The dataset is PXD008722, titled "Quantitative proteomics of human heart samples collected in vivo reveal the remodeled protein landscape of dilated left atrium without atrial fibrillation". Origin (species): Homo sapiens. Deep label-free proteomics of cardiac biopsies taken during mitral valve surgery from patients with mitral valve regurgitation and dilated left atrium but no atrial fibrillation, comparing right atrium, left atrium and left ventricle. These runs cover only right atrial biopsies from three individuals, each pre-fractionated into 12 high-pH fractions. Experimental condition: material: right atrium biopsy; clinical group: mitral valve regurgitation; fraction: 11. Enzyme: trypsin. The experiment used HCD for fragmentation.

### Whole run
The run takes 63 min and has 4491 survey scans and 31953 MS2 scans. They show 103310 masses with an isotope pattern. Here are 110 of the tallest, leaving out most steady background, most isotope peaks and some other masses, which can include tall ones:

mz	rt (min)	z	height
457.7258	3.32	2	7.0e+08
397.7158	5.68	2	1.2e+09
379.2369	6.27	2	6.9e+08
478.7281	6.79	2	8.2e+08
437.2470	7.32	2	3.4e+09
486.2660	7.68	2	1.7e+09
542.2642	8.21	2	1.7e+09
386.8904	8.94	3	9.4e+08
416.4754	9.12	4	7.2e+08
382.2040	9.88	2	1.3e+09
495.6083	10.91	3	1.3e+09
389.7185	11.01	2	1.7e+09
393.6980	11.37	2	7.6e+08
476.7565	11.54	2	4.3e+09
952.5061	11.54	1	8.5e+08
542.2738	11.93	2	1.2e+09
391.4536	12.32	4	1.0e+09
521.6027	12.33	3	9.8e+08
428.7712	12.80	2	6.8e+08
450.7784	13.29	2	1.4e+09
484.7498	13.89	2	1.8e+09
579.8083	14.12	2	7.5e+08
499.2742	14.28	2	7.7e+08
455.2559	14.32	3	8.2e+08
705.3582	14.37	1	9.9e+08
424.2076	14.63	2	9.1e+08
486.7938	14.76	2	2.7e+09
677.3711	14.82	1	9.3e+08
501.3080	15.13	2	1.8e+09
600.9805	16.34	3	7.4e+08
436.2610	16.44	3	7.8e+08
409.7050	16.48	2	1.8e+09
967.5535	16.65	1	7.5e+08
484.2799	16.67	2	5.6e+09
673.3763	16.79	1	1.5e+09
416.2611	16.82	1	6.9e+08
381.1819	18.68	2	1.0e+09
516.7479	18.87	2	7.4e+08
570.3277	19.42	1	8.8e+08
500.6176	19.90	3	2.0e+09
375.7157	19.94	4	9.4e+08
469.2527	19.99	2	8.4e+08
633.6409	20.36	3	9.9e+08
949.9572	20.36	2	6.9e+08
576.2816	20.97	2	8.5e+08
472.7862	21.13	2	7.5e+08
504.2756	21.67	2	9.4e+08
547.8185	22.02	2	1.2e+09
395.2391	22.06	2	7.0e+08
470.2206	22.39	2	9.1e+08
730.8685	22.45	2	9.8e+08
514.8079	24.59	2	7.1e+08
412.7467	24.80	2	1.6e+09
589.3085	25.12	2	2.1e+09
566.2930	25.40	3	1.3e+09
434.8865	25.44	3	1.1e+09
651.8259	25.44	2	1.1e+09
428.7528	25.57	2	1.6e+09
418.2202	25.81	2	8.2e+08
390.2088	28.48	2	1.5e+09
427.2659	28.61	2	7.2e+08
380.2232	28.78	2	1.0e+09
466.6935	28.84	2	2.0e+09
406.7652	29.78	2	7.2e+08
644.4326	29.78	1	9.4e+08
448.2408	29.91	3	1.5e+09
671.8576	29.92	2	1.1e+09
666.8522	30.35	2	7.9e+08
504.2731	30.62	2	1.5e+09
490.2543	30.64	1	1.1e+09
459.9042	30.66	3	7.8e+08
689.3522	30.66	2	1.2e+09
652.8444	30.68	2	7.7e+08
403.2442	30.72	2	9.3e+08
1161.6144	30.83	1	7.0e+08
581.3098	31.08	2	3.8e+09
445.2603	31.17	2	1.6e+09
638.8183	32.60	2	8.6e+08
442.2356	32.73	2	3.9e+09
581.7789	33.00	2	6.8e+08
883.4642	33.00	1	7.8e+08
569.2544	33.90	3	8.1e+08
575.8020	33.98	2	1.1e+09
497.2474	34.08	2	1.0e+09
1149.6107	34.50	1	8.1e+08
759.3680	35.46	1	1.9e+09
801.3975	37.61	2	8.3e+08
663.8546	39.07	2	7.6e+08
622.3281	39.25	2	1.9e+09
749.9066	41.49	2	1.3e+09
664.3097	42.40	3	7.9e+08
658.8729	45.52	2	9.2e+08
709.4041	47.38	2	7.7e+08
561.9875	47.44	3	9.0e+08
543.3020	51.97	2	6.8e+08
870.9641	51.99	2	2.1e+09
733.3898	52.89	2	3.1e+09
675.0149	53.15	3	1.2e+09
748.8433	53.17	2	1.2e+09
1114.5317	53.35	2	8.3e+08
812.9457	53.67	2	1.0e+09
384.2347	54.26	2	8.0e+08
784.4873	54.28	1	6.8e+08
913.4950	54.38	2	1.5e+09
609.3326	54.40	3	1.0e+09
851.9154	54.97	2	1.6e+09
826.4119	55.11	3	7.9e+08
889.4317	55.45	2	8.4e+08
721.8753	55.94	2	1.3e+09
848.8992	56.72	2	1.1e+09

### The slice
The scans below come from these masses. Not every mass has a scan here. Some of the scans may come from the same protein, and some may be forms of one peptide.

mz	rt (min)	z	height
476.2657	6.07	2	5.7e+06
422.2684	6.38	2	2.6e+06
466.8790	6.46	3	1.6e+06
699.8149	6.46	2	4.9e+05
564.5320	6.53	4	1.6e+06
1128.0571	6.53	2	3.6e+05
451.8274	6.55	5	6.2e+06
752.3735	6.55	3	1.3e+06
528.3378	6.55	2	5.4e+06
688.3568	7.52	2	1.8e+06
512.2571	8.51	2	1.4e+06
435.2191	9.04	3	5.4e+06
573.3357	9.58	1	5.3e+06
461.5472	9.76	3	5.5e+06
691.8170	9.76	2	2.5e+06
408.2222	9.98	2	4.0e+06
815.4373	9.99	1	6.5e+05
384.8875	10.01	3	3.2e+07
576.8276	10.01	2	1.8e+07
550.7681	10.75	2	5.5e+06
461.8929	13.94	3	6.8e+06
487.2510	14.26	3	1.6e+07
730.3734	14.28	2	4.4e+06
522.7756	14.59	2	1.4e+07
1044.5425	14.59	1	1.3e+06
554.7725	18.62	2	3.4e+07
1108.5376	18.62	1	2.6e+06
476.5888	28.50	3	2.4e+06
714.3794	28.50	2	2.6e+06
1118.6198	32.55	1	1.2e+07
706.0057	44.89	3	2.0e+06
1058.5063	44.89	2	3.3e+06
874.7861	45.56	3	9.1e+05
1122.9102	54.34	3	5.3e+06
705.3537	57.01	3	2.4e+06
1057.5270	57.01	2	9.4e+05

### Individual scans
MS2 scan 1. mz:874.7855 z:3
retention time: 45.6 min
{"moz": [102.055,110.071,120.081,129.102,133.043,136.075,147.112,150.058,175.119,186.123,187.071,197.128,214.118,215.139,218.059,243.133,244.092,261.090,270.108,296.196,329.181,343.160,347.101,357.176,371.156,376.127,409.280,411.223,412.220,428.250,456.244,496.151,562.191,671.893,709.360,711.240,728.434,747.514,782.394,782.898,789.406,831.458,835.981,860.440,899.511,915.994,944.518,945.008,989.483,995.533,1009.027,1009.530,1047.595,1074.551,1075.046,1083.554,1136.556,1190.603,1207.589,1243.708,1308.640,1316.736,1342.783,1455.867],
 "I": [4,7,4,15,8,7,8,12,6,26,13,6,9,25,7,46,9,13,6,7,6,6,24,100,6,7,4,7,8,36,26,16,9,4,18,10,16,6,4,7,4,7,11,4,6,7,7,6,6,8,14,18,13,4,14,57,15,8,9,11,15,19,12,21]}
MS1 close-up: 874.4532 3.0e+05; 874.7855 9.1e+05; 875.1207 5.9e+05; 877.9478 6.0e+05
Identified fragments:
150.058  y1 +M
496.151  y4 +C(cam)GE
711.240  y6 +SQ
1083.554  y20²⁺
243.133  b2 +IE
357.176  b3 +N
456.244  b4 +V
899.511  b17²⁺
261.090  y2-H2O
1074.551  y20-H2O²⁺
1075.046  y20-NH3²⁺
215.139  a2
329.181  a3
428.250  a4
296.196  internal PVV
343.160  internal ENV
347.101  internal C(cam)GE
376.127  internal SQC(cam)
409.280  internal LPVV
412.220  internal NVPT
102.055  immonium E
133.043  immonium C(cam)
Best hit: IENVPTGPNNKPKLPVVISQC(cam)GEM via the M+1 peak [strong]
From: Peptidyl-prolyl cis-trans isomerase H (PPIH, O43447)

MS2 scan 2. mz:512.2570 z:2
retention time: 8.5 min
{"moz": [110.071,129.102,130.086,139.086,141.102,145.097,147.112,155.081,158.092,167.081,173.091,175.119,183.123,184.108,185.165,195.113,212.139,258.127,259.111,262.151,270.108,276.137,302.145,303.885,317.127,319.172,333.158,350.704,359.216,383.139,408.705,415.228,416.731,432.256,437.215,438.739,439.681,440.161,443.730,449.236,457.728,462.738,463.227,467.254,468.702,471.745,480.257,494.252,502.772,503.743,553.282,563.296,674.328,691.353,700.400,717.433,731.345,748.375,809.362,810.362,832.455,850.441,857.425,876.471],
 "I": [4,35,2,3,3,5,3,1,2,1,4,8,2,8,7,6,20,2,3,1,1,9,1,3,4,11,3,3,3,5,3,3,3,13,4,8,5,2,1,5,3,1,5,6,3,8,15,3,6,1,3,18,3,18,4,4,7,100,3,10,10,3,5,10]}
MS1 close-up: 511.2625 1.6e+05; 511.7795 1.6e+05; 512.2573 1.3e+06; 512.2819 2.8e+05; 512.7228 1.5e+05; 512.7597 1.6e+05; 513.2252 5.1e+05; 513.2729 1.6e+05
Identified fragments:
175.119  y1 +R
262.151  y2 +S
319.172  y3 +G
432.256  y4 +L
563.296  y5 +M
691.353  y6 +Q
748.375  y7 +G
876.471  y8 +K
438.739  y8²⁺
276.137  b2 +M(ox)K
333.158  b3 +G
158.092  y1-NH3
302.145  y3-NH3
415.228  y4-NH3
674.328  y6-NH3
731.345  y7-NH3
212.139  b2-CH4SO
258.127  b2-H2O
259.111  b2-NH3
480.257  p-CH4SO²⁺
503.743  p-NH3²⁺
317.127  internal GQM
Best hit: M(ox)KGQMLGSR [very strong]
From: Nebulin-related-anchoring protein (NRAP, Q86VF7)

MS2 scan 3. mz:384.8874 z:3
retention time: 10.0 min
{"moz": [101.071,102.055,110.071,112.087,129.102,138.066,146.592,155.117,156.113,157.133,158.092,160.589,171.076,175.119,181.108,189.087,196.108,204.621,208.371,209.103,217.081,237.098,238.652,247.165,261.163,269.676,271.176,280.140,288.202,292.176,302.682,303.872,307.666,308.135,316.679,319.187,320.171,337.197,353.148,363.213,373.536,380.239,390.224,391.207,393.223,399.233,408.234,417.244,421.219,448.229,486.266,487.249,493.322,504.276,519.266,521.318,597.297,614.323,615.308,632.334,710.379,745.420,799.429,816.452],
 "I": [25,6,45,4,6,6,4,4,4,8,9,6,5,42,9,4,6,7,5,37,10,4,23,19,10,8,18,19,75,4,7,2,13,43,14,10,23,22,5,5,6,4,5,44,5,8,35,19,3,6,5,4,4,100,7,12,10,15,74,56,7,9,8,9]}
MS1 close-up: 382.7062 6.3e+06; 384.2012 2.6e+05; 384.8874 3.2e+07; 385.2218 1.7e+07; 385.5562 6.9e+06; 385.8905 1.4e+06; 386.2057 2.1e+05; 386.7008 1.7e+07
Identified fragments:
175.119  y1 +R
288.202  y2 +L
417.244  y3 +E
504.276  y4 +S
632.334  y5 +Q
745.420  y6 +L
816.452  y7 +A
337.197  b3 +KAH
408.234  b4 +A
204.621  b4²⁺
521.318  b5 +L
261.163  b5²⁺
158.092  y1-NH3
271.176  y2-NH3
399.233  y3-H2O
486.266  y4-H2O
487.249  y4-NH3
614.323  y5-H2O
615.308  y5-NH3
307.666  y5-H2O²⁺
799.429  y7-NH3
319.187  b3-H2O
320.171  b3-NH3
160.589  b3-NH3²⁺
390.224  b4-H2O
391.207  b4-NH3
196.108  b4-NH3²⁺
316.679  b6-NH3²⁺
380.239  a4
493.322  a5
181.108  internal AH-CO
189.087  internal SE-CO
209.103  internal AH
217.081  internal SE
280.140  internal AHA
393.223  internal AHAL
101.071  immonium Q
102.055  immonium E
110.071  immonium H
112.087  immonium R-NH3
Best hit: KAHALQSELR [very strong]
From: Nebulin-related-anchoring protein (NRAP, Q86VF7)

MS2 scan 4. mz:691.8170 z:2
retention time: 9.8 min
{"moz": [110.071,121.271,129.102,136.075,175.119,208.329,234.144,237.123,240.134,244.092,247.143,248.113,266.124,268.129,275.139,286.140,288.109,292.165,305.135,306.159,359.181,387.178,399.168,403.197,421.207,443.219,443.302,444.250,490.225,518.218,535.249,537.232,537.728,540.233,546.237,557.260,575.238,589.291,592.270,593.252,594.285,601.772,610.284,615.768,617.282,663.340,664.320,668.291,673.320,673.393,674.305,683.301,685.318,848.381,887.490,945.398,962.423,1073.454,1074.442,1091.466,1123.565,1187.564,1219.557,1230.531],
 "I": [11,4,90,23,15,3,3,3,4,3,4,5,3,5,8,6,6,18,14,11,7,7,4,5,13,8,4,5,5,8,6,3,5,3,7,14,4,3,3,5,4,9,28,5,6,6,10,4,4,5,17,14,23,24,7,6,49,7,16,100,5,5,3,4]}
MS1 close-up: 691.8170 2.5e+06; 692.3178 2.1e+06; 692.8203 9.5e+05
Identified fragments:
175.119  y1 +R
306.159  y2 +M
443.219  y3 +H
557.260  y4 +N
685.318  y5 +Q
848.381  y6 +Y
962.423  y7 +N
1091.466  y8 +E
546.237  y8²⁺
1219.557  y9 +K
610.284  y9²⁺
292.165  b2 +YK
421.207  b3 +E
535.249  b4 +N
540.233  y4-NH3
668.291  y5-NH3
945.398  y7-NH3
1073.454  y8-H2O
1074.442  y8-NH3
537.232  y8-H2O²⁺
537.728  y8-NH3²⁺
601.772  y9-NH3²⁺
275.139  b2-NH3
403.197  b3-H2O
518.218  b4-NH3
683.301  p-NH3²⁺
244.092  internal EN
110.071  immonium H
136.075  immonium Y
Best hit: YKENYQNHMR [very strong]
From: Nebulin-related-anchoring protein (NRAP, Q86VF7)

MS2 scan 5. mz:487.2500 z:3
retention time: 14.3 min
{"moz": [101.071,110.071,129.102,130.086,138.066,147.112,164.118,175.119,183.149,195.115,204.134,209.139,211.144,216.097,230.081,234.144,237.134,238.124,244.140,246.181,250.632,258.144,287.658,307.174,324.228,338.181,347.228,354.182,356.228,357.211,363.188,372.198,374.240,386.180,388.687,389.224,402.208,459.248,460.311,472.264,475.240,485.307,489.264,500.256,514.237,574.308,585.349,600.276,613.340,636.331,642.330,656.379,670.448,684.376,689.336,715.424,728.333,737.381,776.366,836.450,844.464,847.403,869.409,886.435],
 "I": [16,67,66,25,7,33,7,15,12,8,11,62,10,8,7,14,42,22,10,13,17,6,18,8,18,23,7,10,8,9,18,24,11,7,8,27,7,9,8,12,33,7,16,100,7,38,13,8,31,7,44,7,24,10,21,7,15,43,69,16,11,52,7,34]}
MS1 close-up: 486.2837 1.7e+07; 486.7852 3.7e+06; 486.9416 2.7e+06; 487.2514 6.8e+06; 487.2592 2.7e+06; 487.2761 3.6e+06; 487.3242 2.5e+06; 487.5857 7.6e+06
Identified fragments:
175.119  y1 +R
338.181  y2 +Y
475.240  y3 +H
238.124  y3²⁺
574.308  y4 +V
287.658  y4²⁺
689.336  y5 +D
776.366  y6 +S
388.687  y6²⁺
847.403  y7 +A
244.140  b2 +RS
372.198  b3 +Q
500.256  b4 +Q
250.632  b4²⁺
613.340  b5 +L
307.174  b5²⁺
684.376  b6 +A
886.435  b8 +SD
869.409  b8-NH3
472.264  a4
585.349  a5
656.379  a6
209.139  internal VH-CO
216.097  internal SQ
237.134  internal VH
101.071  immonium Q
110.071  immonium H
Best hit: RSQQLASDVHYR [very strong]
From: Nebulin-related-anchoring protein (NRAP, Q86VF7)

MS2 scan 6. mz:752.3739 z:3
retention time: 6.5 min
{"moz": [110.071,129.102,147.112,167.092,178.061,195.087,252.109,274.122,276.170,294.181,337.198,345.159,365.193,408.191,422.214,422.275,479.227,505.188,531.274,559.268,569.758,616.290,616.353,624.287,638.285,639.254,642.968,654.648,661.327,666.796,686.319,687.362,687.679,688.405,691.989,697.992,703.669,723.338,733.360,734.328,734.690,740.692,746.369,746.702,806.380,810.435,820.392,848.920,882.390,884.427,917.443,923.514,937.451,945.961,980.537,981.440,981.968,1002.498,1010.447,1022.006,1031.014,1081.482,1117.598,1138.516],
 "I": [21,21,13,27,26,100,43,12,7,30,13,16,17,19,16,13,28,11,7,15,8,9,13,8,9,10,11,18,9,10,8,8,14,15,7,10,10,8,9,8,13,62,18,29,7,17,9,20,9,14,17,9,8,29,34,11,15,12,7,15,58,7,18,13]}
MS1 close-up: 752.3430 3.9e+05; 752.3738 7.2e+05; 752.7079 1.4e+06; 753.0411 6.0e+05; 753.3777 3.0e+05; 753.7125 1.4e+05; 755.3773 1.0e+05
Identified fragments:
147.112  y1 +K
294.181  y2 +F
422.275  y3 +K
616.353  y5 +GH
810.435  y7 +GH
923.514  y8 +L
980.537  y9 +G
1117.598  y10 +H
687.362  y12²⁺ +QQ
848.920  y15²⁺ +GHE
917.443  y16²⁺ +H
945.961  y17²⁺ +G
1002.498  y18²⁺ +L
1031.014  y19²⁺ +G
687.679  y19³⁺
733.360  y20³⁺ +H
195.087  b2 +GH
252.109  b3 +G
365.193  b4 +L
422.214  b5 +G
559.268  b6 +H
616.290  b7 +G
882.390  b9 +HE
1010.447  b10 +Q
1138.516  b11 +Q
569.758  b11²⁺
638.285  b12²⁺ +H
666.796  b13²⁺ +G
723.338  b14²⁺ +L
820.392  b16²⁺ +GH
129.102  y1-H2O
276.170  y2-H2O
937.451  y17-NH3²⁺
1022.006  y19-H2O²⁺
167.092  a2
337.198  a4
531.274  a6
746.369  p-H2O³⁺
746.702  p-NH3³⁺
110.071  immonium H
Best hit: GHGLGHGHEQQHGLGHGHKFK [very strong]
From: Kininogen-1 (KNG1, P01042)

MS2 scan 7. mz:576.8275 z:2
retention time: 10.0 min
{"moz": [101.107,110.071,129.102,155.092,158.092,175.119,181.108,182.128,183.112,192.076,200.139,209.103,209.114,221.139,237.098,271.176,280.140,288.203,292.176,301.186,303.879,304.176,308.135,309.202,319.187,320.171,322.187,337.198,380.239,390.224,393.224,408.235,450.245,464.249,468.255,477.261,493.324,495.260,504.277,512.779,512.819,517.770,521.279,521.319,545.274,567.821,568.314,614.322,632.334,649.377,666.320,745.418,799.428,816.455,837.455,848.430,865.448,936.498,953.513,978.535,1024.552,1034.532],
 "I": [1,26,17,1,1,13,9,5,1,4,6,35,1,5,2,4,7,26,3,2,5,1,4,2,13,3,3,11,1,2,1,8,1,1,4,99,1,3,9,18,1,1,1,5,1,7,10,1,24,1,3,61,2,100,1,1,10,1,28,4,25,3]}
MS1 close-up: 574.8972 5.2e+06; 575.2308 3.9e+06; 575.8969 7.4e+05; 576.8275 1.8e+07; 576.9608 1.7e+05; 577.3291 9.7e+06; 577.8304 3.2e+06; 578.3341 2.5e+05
Same neutral mass as scan 3, at another charge and at about the same time. Recurring here: that scan's b4, b5, y1, y2, y4, y5, y6 and y7.
Identified fragments:
175.119  y1 +R
288.203  y2 +L
504.277  y4 +SE
632.334  y5 +Q
745.418  y6 +L
816.455  y7 +A
953.513  y8 +H
477.261  y8²⁺
1024.552  y9 +A
512.779  y9²⁺
200.139  b2 +KA
337.198  b3 +H
408.235  b4 +A
521.319  b5 +L
649.377  b6 +Q
865.448  b8 +SE
978.535  b9 +L
158.092  y1-NH3
271.176  y2-NH3
614.322  y5-H2O
799.428  y7-NH3
468.255  y8-H2O²⁺
182.128  b2-H2O
183.112  b2-NH3
319.187  b3-H2O
320.171  b3-NH3
390.224  b4-H2O
848.430  b8-NH3
101.107  a1
309.202  a3
380.239  a4
493.324  a5
837.455  a8
567.821  p-H2O²⁺
568.314  p-NH3²⁺
181.108  internal AH-CO
209.103  internal AH
280.140  internal AHA
322.187  internal HAL
393.224  internal AHAL
450.245  internal HALQ
110.071  immonium H
Best hit: KAHALQSELR [very strong]
From: Nebulin-related-anchoring protein (NRAP, Q86VF7)

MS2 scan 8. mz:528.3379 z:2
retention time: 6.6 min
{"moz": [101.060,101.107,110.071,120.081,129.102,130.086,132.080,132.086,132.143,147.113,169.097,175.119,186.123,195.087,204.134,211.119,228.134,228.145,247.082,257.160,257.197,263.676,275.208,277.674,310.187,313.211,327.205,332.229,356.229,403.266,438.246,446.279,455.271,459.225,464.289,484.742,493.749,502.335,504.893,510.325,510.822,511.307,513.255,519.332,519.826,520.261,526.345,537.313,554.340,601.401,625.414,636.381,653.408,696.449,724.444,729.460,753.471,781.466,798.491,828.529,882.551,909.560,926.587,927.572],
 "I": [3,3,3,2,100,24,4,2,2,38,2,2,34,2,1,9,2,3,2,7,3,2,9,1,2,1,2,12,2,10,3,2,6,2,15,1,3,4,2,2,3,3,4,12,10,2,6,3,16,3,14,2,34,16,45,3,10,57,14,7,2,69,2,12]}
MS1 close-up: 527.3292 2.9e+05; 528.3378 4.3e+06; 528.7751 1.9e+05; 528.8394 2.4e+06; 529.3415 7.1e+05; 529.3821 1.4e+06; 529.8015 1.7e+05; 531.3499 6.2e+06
Identified fragments:
147.113  y1 +K
275.208  y2 +K
332.229  y3 +G
403.266  y4 +A
502.335  y5 +V
601.401  y6 +V
729.460  y7 +Q
828.529  y8 +V
228.145  b2 +AR
455.271  b4 +VQ
554.340  b5 +V
277.674  b5²⁺
653.408  b6 +V
327.205  b6²⁺
724.444  b7 +A
781.466  b8 +G
909.560  b9 +K
129.102  y1-H2O
130.086  y1-NH3
257.197  y2-H2O
211.119  b2-NH3
310.187  b3-NH3
438.246  b4-NH3
537.313  b5-NH3
636.381  b6-NH3
446.279  b9-H2O²⁺
526.345  a5
625.414  a6
696.449  a7
753.471  a8
519.332  p-H2O²⁺
519.826  p-NH3²⁺
186.123  internal GK
228.134  internal VQ
257.160  internal AGK
356.229  internal VAGK
101.107  immonium K
Best hit: ARVQVVAGKK [very strong]
From: Kininogen-1 (KNG1, P01042)

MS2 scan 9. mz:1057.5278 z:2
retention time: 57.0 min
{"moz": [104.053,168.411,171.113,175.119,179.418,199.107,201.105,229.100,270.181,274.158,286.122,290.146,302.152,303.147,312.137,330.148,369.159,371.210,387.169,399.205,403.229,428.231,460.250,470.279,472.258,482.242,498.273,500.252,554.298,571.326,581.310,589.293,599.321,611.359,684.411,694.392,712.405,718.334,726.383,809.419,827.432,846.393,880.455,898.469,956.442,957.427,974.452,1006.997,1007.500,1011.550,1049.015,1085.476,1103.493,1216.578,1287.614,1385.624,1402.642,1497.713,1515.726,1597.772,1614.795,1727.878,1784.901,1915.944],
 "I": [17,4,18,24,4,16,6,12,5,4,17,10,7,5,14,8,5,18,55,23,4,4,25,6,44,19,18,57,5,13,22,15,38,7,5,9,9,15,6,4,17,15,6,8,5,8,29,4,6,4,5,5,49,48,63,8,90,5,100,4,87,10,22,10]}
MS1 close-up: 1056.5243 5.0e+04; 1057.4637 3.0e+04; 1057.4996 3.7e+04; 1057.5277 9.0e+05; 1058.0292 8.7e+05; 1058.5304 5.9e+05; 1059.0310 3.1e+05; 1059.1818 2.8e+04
Identified fragments:
175.119  y1 +R
290.146  y2 +N(deam)
403.229  y3 +I
460.250  y4 +G
589.293  y5 +E
718.334  y6 +E
846.393  y7 +Q
974.452  y8 +Q
1103.493  y9 +E
1216.578  y10 +L
1287.614  y11 +A
1402.642  y12 +D
1515.726  y13 +L
1614.795  y14 +V
1727.878  y15 +I
1784.901  y16 +G
1915.944  y17 +M
1006.997  y18²⁺ +P
199.107  b2 +TP
330.148  b3 +M
387.169  b4 +G
500.252  b5 +I
599.321  b6 +V
712.405  b7 +L
827.432  b8 +D
898.469  b9 +A
1011.550  b10 +L
956.442  y8-H2O
957.427  y8-NH3
1085.476  y9-H2O
1385.624  y12-NH3
1497.713  y13-H2O
1597.772  y14-NH3
312.137  b3-H2O
369.159  b4-H2O
482.242  b5-H2O
581.310  b6-H2O
694.392  b7-H2O
809.419  b8-H2O
880.455  b9-H2O
171.113  a2
302.152  a3
472.258  a5
571.326  a6
684.411  a7
1049.015  p-NH3²⁺
201.105  internal PM-CO
229.100  internal PM
270.181  internal GIV
286.122  internal PMG
399.205  internal PMGI
498.273  internal PMGIV
611.359  internal PMGIVL
104.053  immonium M
1007.500  y18²⁺+i
Best hit: TPMGIVLDALEQQEEGIN(deam)R [very strong]
From: PRA1 family protein 3 (ARL6IP5, O75915)

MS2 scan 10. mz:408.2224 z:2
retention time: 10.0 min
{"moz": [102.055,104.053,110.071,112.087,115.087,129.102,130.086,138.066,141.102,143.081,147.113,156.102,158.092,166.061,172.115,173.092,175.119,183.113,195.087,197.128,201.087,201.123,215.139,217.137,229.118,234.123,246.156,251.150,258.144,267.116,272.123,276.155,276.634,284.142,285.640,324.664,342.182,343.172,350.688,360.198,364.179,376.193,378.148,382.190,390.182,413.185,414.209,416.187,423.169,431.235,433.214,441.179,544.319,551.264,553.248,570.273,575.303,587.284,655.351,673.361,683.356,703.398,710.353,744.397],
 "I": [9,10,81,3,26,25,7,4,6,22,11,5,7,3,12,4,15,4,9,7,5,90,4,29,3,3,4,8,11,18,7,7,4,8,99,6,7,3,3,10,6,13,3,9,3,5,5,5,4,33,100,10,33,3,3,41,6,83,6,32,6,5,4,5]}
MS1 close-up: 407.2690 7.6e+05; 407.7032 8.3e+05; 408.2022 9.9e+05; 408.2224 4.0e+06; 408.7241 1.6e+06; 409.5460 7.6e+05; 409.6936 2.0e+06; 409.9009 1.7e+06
Identified fragments:
175.119  y1 +R
246.156  y2 +A
360.198  y3 +N
431.235  y4 +A
544.319  y5 +L
673.361  y6 +E
744.397  y7 +A
143.081  b2 +AA
272.123  b3 +E
158.092  y1-NH3
343.172  y3-NH3
414.209  y4-NH3
655.351  y6-H2O
115.087  a2
102.055  immonium E
112.087  immonium R-NH3
Best hit: AAELANAR [very strong]
From: Nebulin-related-anchoring protein (NRAP, Q86VF7)

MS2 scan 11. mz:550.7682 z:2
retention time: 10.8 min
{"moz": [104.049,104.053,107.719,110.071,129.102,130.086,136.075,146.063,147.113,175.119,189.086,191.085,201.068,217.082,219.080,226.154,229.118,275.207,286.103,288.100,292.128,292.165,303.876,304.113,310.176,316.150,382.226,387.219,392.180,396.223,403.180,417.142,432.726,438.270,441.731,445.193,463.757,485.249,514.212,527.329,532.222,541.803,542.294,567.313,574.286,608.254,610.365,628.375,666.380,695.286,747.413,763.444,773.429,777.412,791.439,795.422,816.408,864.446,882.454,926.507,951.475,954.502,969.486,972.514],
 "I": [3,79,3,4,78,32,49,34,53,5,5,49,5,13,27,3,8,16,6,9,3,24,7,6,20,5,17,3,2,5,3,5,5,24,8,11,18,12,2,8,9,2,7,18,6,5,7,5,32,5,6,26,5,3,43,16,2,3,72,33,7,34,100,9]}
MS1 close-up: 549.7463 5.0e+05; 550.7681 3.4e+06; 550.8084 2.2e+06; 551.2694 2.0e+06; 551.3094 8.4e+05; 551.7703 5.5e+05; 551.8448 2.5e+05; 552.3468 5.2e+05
Identified fragments:
147.113  y1 +K
275.207  y2 +K
438.270  y3 +Y
567.313  y4 +E
666.380  y5 +V
795.422  y6 +E
882.454  y7 +S
441.731  y7²⁺
969.486  y8 +S
485.249  y8²⁺
219.080  b2 +MS
129.102  y1-H2O
130.086  y1-NH3
777.412  y6-H2O
864.446  y7-H2O
432.726  y7-H2O²⁺
951.475  y8-H2O
201.068  b2-H2O
288.100  b3-H2O
417.142  b4-H2O
191.085  a2
189.086  internal SE-CO
217.082  internal SE
229.118  internal EV
286.103  internal SSE-H2O
292.165  internal YK
304.113  internal SSE
316.150  internal SEV
392.180  internal VEY
403.180  internal SSEV
445.193  internal SEVE
104.053  immonium M
136.075  immonium Y
Best hit: MSSEVEYKK [very strong]
From: Nebulin-related-anchoring protein (NRAP, Q86VF7)

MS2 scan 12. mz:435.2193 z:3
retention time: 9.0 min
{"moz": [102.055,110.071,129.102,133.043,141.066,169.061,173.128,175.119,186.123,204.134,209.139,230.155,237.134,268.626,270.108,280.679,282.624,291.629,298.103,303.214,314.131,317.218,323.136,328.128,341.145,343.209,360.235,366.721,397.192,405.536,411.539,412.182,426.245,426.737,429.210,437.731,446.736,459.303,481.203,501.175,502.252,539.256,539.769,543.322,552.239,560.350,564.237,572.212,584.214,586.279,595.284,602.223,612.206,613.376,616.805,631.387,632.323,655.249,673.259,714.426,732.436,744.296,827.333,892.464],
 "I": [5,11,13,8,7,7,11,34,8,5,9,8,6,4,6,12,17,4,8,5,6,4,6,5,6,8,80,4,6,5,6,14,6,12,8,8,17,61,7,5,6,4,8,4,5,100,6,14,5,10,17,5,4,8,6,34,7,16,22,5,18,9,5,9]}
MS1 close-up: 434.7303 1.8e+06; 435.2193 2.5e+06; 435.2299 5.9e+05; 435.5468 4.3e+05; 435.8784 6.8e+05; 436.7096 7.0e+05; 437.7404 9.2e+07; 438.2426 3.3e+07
Identified fragments:
175.119  y1 +R
303.214  y2 +K
360.235  y3 +G
459.303  y4 +V
230.155  y4²⁺
560.350  y5 +T
280.679  y5²⁺
631.387  y6 +A
732.436  y7 +T
366.721  y7²⁺
892.464  y8 +C(cam)
446.736  y8²⁺
539.769  y10²⁺ +GE
616.805  y12²⁺ +AT(-h2o)
411.539  y12³⁺
412.182  b5
572.212  b6 +C(cam)
673.259  b7 +T
744.296  b8 +A
343.209  y3-NH3
543.322  y5-NH3
613.376  y6-H2O
714.426  y7-H2O
437.731  y8-H2O²⁺
502.252  y9-H2O²⁺
655.249  b7-H2O
827.333  b9-H2O
429.210  p-H2O³⁺
141.066  internal T(-h2o)G
186.123  internal GK
270.108  internal T(-h2o)GE
341.145  internal AT(-h2o)GE
102.055  immonium E
133.043  immonium C(cam)
Best hit: AAT(-h2o)GEC(cam)TATVGKR [moderate] or AATGE(-h2o)C(cam)TATVGKR [very weak]
From: Kininogen-1 (KNG1, P01042)

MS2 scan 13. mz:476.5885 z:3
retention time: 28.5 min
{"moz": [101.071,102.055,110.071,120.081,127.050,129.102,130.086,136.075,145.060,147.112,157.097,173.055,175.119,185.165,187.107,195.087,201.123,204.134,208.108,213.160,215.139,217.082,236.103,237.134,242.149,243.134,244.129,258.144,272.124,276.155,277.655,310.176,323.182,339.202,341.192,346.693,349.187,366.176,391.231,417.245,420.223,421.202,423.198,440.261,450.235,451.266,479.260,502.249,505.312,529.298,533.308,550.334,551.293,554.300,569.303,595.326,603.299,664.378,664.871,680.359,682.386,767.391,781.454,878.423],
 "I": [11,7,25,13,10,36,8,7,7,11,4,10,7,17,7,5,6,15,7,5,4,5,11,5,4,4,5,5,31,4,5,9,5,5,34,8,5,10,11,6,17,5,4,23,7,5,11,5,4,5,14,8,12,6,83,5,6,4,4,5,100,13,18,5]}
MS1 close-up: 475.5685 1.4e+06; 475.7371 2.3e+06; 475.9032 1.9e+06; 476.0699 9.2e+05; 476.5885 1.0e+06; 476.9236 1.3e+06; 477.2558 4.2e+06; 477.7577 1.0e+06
Identified fragments:
147.112  y1 +K
310.176  y2 +Y
680.359  y5 +ELQ
767.391  y6 +S
420.223  b4
533.308  b5 +L
129.102  y1-H2O
130.086  y1-NH3
421.202  y3-NH3
878.423  y7-NH3
505.312  a5
101.071  immonium Q
102.055  immonium E
136.075  immonium Y
Best hit: KAYGLQSELQYK [strong]
From: Nebulin-related-anchoring protein (NRAP, Q86VF7)

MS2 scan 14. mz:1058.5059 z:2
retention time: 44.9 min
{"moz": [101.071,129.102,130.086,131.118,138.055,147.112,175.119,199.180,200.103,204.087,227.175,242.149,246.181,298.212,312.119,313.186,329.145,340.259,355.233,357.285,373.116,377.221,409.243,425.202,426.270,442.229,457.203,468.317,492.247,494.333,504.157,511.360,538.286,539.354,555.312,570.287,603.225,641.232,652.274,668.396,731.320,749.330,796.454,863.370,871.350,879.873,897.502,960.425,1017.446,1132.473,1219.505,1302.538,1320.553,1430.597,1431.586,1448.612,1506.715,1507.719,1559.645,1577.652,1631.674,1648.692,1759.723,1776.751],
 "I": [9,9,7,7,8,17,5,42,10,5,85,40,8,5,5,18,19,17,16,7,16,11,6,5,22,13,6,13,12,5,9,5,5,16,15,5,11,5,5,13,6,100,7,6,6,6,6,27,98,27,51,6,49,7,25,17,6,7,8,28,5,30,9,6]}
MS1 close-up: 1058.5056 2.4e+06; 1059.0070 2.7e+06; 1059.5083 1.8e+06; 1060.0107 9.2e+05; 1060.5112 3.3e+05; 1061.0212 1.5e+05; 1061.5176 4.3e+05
Identified fragments:
147.112  y1 +K
246.181  y2 +V
377.221  y3 +M
492.247  y4 +D
652.274  y5 +C(cam)
749.330  y6 +P
863.370  y7 +N
960.425  y8 +P
1017.446  y9 +G
1132.473  y10 +D
1219.505  y11 +S
1320.553  y12 +T
1448.612  y13 +Q
1577.652  y14 +E
1648.692  y15 +A
1776.751  y16 +Q
227.175  b2 +LL
340.259  b3 +I
468.317  b4 +Q
539.354  b5 +A
668.396  b6 +E
796.454  b7 +Q
897.502  b8 +T
129.102  y1-H2O
130.086  y1-NH3
731.320  y6-H2O
1302.538  y12-H2O
1430.597  y13-H2O
1431.586  y13-NH3
1559.645  y14-H2O
1631.674  y15-NH3
1759.723  y16-NH3
879.873  y16-H2O²⁺
199.180  a2
511.360  a5
200.103  internal QA
242.149  internal IQ
313.186  internal IQA
329.145  internal QAE
355.233  internal LIQ
373.116  internal PC(cam)D
426.270  internal LIQA
442.229  internal IQAE
457.203  internal QAEQ
504.157  internal PC(cam)DM
603.225  internal PC(cam)DMV
101.071  immonium Q
Best hit: LLIQAEQTSDGPNPC(cam)DMVK [very strong]
From: Voltage-dependent calcium channel subunit alpha-2/delta-1 (CACNA2D1, P54289)

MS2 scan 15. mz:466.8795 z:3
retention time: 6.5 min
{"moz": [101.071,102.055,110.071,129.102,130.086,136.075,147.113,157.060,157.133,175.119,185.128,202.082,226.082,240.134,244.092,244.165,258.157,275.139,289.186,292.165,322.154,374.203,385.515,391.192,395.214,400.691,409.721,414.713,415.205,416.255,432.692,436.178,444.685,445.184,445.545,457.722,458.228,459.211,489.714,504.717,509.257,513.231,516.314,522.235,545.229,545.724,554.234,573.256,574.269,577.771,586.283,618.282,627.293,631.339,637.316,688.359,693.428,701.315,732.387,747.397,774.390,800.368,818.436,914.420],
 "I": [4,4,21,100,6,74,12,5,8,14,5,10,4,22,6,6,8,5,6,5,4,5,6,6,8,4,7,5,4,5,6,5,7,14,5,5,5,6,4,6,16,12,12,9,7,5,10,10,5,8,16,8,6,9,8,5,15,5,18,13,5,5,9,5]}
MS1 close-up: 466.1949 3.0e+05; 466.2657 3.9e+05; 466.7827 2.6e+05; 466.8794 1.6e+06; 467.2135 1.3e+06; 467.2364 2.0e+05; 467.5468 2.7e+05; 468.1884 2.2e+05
Relative to scan 4, the neutral mass is about 16.00 Da heavier. Recurring here: scan 4's b2 and y1. Moved by the same mass, divided by the ion's charge: scan 4's y2 to 322.154, y3 to 459.211, y4 to 573.256, y5 to 701.315, y8²⁺ to 554.234.
Identified fragments:
175.119  y1 +R
322.154  y2 +M(ox)
459.211  y3 +H
573.256  y4 +N
701.315  y5 +Q
432.692  y6²⁺ +Y
489.714  y7²⁺ +N
554.234  y8²⁺ +E
618.282  y9²⁺ +K
292.165  b2 +YK
258.157  y2-CH4SO
395.214  y3-CH4SO
509.257  y4-CH4SO
637.316  y5-CH4SO
400.691  y6-CH4SO²⁺
914.420  y7-CH4SO
522.235  y8-CH4SO²⁺
545.229  y8-H2O²⁺
545.724  y8-NH3²⁺
586.283  y9-CH4SO²⁺
275.139  b2-NH3
445.545  p-CH4SO³⁺
101.071  immonium Q
102.055  immonium E
110.071  immonium H
136.075  immonium Y
Best hit: YKENYQNHM(ox)R [very strong]
From: Nebulin-related-anchoring protein (NRAP, Q86VF7)

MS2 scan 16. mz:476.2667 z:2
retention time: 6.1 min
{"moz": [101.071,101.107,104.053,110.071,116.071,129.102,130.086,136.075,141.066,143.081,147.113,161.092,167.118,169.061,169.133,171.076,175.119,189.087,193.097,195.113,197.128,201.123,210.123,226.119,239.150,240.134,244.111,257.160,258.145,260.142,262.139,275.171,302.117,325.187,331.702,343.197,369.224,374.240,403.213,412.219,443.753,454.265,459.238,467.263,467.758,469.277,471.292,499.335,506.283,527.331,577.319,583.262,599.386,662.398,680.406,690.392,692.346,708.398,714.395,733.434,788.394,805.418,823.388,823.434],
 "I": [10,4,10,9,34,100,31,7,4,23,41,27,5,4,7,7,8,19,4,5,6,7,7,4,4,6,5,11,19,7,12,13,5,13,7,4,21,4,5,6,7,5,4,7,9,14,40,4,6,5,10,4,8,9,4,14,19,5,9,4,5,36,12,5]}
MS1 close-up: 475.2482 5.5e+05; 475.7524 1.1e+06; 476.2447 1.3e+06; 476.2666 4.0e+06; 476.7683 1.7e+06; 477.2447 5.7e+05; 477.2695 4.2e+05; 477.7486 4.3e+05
Identified fragments:
147.113  y1 +K
262.139  y2 +D
823.434  y6
412.219  y6²⁺
527.331  b4
690.392  b5 +Y
805.418  b6 +D
403.213  b6²⁺
129.102  y1-H2O
130.086  y1-NH3
788.394  b6-NH3
101.107  a1
499.335  a4
662.398  a5
467.263  p-H2O²⁺
467.758  p-NH3²⁺
136.075  immonium Y
Best hit: KRELYDK [strong]
From: DnaJ homolog subfamily A member 1 (DNAJA1, P31689)

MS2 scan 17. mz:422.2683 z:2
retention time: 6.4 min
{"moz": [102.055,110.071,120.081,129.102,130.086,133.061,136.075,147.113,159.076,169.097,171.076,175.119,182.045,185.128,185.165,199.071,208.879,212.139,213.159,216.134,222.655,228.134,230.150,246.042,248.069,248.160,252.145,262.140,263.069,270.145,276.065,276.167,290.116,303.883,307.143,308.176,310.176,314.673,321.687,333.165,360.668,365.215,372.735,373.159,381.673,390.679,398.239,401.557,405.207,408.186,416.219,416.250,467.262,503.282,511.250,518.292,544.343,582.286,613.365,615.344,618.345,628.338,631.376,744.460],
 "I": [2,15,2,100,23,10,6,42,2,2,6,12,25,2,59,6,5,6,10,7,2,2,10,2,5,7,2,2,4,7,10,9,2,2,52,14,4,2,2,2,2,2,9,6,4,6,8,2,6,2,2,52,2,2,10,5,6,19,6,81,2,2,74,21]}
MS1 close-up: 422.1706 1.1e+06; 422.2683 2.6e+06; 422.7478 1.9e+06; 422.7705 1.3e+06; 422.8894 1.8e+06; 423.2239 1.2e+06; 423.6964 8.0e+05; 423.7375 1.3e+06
Identified fragments:
147.113  y1 +K
248.160  y2 +T
416.250  y4 +PA
544.343  y5 +K
631.376  y6 +S
744.460  y7 +I
372.735  y7²⁺
213.159  b2 +VI
129.102  y1-H2O
130.086  y1-NH3
230.150  y2-H2O
398.239  y4-H2O
613.365  y6-H2O
185.165  a2
169.097  internal PA
216.134  internal SK
270.145  internal PAT
Best hit: VISKPATK [very strong]
From: Coiled-coil domain-containing protein 8 (CCDC8, Q9H0W5)

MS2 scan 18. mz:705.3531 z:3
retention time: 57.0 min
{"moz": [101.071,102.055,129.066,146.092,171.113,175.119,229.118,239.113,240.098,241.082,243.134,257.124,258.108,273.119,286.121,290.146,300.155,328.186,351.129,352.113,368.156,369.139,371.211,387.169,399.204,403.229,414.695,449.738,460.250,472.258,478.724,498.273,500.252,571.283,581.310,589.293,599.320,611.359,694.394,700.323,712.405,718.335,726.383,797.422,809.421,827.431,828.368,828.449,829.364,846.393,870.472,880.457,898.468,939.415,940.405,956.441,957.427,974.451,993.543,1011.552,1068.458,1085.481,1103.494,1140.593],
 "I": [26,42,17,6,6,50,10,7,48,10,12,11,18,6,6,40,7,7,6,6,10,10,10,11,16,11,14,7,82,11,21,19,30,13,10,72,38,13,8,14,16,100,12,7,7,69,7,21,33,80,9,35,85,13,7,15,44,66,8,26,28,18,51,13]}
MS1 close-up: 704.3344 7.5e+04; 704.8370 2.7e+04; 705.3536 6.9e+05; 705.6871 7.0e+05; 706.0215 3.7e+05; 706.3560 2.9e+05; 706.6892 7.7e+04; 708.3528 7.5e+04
The same neutral mass as scan 9, at another charge and at about the same time. Recurring here: that scan's y2, y3, y4, y5, y6, y7, y8 and y9.
Identified fragments:
175.119  y1 +R
290.146  y2 +N(deam)
403.229  y3 +I
460.250  y4 +G
589.293  y5 +E
718.335  y6 +E
846.393  y7 +Q
974.451  y8 +Q
1103.494  y9 +E
387.169  b4
500.252  b5 +I
599.320  b6 +V
712.405  b7 +L
827.431  b8 +D
898.468  b9 +A
1011.552  b10 +L
1140.593  b11 +E
273.119  y2-NH3
571.283  y5-H2O
700.323  y6-H2O
829.364  y7-NH3
414.695  y7-H2O²⁺
956.441  y8-H2O
957.427  y8-NH3
478.724  y8-H2O²⁺
1085.481  y9-H2O
581.310  b6-H2O
694.394  b7-H2O
809.421  b8-H2O
880.457  b9-H2O
993.543  b10-H2O
171.113  a2
472.258  a5
870.472  a9
229.118  internal LD
240.098  internal EQ-H2O
243.134  internal LE
257.124  internal QQ
258.108  internal EQ
286.121  internal PMG
300.155  internal LDA
328.186  internal VLD
399.204  internal PMGI
498.273  internal PMGIV
611.359  internal PMGIVL
101.071  immonium Q
102.055  immonium E
Best hit: TPMGIVLDALEQQEEGIN(deam)R [very strong]
From: PRA1 family protein 3 (ARL6IP5, O75915)

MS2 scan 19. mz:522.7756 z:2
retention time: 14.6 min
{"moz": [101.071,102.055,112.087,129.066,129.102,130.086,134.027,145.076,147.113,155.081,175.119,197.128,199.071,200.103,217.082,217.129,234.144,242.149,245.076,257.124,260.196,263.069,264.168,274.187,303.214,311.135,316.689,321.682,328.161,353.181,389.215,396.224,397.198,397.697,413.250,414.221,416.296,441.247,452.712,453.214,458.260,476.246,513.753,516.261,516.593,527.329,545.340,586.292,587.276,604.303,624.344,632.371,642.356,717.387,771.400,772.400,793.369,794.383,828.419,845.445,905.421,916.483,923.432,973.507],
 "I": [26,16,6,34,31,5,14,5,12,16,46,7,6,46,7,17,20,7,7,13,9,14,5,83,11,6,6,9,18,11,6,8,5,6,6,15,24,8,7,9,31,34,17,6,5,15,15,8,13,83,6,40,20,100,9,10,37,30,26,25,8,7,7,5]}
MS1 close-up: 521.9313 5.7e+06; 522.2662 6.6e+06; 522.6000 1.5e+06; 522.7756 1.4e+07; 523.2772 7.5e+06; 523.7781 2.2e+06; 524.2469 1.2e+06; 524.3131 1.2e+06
Identified fragments:
175.119  y1 +R
274.187  y2 +V
389.215  y3 +D
476.246  y4 +S
604.303  y5 +Q
717.387  y6 +L
845.445  y7 +Q
916.483  y8 +A
973.507  y9 +G
129.066  b2 +AG
200.103  b3 +A
328.161  b4 +Q
441.247  b5 +L
586.292  y5-H2O
587.276  y5-NH3
828.419  y7-NH3
414.221  y7-H2O²⁺
311.135  b4-NH3
101.071  a2
413.250  a5
242.149  internal QL
257.124  internal GAQ
112.087  immonium R-NH3
Best hit: AGAQLQSDVR [very strong]
From: Nebulin-related-anchoring protein (NRAP, Q86VF7)

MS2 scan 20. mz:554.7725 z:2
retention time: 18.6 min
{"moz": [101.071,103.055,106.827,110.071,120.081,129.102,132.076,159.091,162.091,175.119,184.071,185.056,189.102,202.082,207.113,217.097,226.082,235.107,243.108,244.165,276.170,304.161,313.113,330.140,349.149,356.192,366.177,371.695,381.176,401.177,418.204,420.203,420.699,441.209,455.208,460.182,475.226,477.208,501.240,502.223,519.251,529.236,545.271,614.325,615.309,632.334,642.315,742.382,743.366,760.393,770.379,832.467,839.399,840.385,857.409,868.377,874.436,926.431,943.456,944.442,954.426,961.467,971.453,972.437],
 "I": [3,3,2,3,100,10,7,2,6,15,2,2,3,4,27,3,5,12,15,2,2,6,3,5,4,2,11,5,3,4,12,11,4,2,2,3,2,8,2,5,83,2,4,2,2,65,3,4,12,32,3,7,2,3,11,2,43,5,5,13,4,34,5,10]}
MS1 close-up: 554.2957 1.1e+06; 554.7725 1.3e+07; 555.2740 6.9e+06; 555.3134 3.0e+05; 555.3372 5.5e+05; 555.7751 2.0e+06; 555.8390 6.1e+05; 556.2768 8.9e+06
Identified fragments:
175.119  y1 +R
304.161  y2 +E
418.204  y3 +N
519.251  y4 +T
632.334  y5 +I
760.393  y6 +Q
874.436  y7 +N
961.467  y8 +S
235.107  b2 +FS
349.149  b3 +N
477.208  b4 +Q
401.177  y3-NH3
501.240  y4-H2O
502.223  y4-NH3
614.325  y5-H2O
615.309  y5-NH3
742.382  y6-H2O
743.366  y6-NH3
371.695  y6-H2O²⁺
857.409  y7-NH3
943.456  y8-H2O
944.442  y8-NH3
217.097  b2-H2O
460.182  b4-NH3
207.113  a2
184.071  internal SN-H2O
202.082  internal SN
243.108  internal NQ
330.140  internal SNQ
356.192  internal NQI
101.071  immonium Q
120.081  immonium F
Best hit: FSNQITNER [very strong]
From: Nebulin-related-anchoring protein (NRAP, Q86VF7)

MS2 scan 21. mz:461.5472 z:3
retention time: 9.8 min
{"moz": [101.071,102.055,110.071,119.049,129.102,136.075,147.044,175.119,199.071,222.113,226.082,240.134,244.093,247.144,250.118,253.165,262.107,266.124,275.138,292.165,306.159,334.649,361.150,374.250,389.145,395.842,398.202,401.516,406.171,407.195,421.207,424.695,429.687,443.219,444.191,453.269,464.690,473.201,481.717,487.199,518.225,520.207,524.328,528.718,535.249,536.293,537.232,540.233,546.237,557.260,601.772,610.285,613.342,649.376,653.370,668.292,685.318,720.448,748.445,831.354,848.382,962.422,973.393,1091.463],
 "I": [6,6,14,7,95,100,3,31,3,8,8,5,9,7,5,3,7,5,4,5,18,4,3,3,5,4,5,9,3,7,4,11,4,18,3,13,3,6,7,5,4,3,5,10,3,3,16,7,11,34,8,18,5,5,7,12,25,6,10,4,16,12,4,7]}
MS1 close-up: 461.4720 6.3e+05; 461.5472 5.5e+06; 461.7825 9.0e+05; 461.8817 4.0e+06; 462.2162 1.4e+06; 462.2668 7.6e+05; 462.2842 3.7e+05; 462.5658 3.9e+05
Same neutral mass as scan 4, in a different charge state and at about the same time. The peaks in common include scan 4's y3, y4, y5, y6, y7, y8, y8²⁺ and y9²⁺.
Identified fragments:
175.119  y1 +R
306.159  y2 +M
443.219  y3 +H
222.113  y3²⁺
557.260  y4 +N
685.318  y5 +Q
848.382  y6 +Y
424.695  y6²⁺
962.422  y7 +N
481.717  y7²⁺
1091.463  y8 +E
546.237  y8²⁺
610.285  y9²⁺ +K
407.195  y9³⁺
292.165  b2 +YK
421.207  b3 +E
535.249  b4 +N
540.233  y4-NH3
668.292  y5-NH3
334.649  y5-NH3²⁺
831.354  y6-NH3
473.201  y7-NH3²⁺
537.232  y8-H2O²⁺
601.772  y9-NH3²⁺
275.138  b2-NH3
518.225  b4-NH3
226.082  internal EN-H2O
244.093  internal EN
406.171  internal NYQ
101.071  immonium Q
102.055  immonium E
110.071  immonium H
136.075  immonium Y
Best hit: YKENYQNHMR [very strong]
From: Nebulin-related-anchoring protein (NRAP, Q86VF7)

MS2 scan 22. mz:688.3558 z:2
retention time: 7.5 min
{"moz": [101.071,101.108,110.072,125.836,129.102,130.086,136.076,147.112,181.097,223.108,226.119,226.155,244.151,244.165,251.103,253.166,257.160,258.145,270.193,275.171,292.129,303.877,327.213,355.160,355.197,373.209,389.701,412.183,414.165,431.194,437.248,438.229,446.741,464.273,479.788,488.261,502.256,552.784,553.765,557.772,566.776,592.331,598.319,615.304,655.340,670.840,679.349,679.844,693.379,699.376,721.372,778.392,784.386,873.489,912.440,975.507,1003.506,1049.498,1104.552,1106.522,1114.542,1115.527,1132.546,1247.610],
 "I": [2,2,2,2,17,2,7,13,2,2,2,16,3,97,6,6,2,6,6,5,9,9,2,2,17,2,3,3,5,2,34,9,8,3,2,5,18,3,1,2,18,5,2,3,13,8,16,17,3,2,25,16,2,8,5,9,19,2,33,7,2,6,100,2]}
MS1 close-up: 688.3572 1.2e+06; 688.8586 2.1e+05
Identified fragments:
147.112  y1 +K
244.165  y2 +P
373.209  y3 +E
598.319  y5 +PQ
655.340  y6 +G
784.386  y7 +E
912.440  y9 +GA
1049.498  y10 +H
1106.522  y11 +G
553.765  y11²⁺
270.193  b2 +LR
327.213  b3 +G
464.273  b4 +H
592.331  b6 +GA
721.372  b7 +E
778.392  b8 +G
389.701  b8²⁺
438.229  b9²⁺ +P
1003.506  b10 +Q
502.256  b10²⁺
1132.546  b11 +E
566.776  b11²⁺
615.304  b12²⁺ +P
129.102  y1-H2O
130.086  y1-NH3
226.155  y2-H2O
355.197  y3-H2O
253.166  b2-NH3
1114.542  b11-H2O
1115.527  b11-NH3
557.772  b11-H2O²⁺
693.379  a7
975.507  a10
1104.552  a11
679.349  p-H2O²⁺
679.844  p-NH3²⁺
226.119  internal PQ
355.160  internal PQE
412.183  internal EGPQ
101.071  immonium Q
101.108  immonium K
110.072  immonium H
Best hit: LRGHGAEGPQEPK [very strong]
From: EH domain-binding protein 1-like protein 1 (EHBP1L1, Q8N3D4)

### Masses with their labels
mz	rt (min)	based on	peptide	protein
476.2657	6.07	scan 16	KRELYDK	DNAJA1
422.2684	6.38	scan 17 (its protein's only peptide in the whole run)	VISKPATK	CCDC8 (rests on one peptide)
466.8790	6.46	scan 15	YKENYQNHM(ox)R	NRAP
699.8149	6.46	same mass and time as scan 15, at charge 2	YKENYQNHM(ox)R	NRAP
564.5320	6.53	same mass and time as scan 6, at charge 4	GHGLGHGHEQQHGLGHGHKFK	KNG1
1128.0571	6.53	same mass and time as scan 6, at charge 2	GHGLGHGHEQQHGLGHGHKFK	KNG1
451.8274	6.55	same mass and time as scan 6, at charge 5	GHGLGHGHEQQHGLGHGHKFK	KNG1
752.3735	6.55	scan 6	GHGLGHGHEQQHGLGHGHKFK	KNG1
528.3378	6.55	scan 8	ARVQVVAGKK	KNG1
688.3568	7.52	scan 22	LRGHGAEGPQEPK	EHBP1L1
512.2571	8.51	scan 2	M(ox)KGQMLGSR	NRAP
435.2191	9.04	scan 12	AAT(-h2o)GEC(cam)TATVGKR (site uncertain)	KNG1
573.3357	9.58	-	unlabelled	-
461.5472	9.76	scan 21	YKENYQNHMR	NRAP
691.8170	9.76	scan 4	YKENYQNHMR	NRAP
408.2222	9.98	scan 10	AAELANAR	NRAP
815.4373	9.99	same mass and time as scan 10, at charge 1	AAELANAR	NRAP
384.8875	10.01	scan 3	KAHALQSELR	NRAP
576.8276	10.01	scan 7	KAHALQSELR	NRAP
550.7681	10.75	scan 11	MSSEVEYKK	NRAP
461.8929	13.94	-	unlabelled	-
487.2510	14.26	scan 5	RSQQLASDVHYR	NRAP
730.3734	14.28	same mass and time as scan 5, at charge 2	RSQQLASDVHYR	NRAP
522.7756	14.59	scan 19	AGAQLQSDVR	NRAP
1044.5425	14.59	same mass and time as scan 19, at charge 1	AGAQLQSDVR	NRAP
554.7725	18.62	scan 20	FSNQITNER	NRAP
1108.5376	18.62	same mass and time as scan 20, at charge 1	FSNQITNER	NRAP
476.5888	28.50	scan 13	KAYGLQSELQYK	NRAP
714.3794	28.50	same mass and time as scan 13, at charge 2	KAYGLQSELQYK	NRAP
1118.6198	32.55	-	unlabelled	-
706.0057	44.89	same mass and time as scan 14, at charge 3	LLIQAEQTSDGPNPC(cam)DMVK	CACNA2D1
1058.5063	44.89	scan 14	LLIQAEQTSDGPNPC(cam)DMVK	CACNA2D1
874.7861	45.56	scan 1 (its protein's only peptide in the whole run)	IENVPTGPNNKPKLPVVISQC(cam)GEM via the M+1 peak	PPIH (rests on one peptide)
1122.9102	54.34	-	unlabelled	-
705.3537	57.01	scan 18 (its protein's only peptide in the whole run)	TPMGIVLDALEQQEEGIN(deam)R	ARL6IP5 (rests on one peptide)
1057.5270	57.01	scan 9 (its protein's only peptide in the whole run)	TPMGIVLDALEQQEEGIN(deam)R	ARL6IP5 (rests on one peptide)

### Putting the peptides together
- Scans 2, 3, 4, 5, 7, 10, 11, 13, 15, 19, 20 and 21: 9 peptides of Nebulin-related-anchoring protein (NRAP, Q86VF7). These scans cover residues 218-227, 408-417, 611-619, 673-684, 1072-1080, 1227-1235, 1402-1411, 1614-1625 and 1681-1688 of its 1730 residues.
- Scans 6, 8 and 12: 3 peptides of Kininogen-1 (KNG1, P01042). These scans cover residues 102-114, 307-316 and 458-478 of its 644 residues.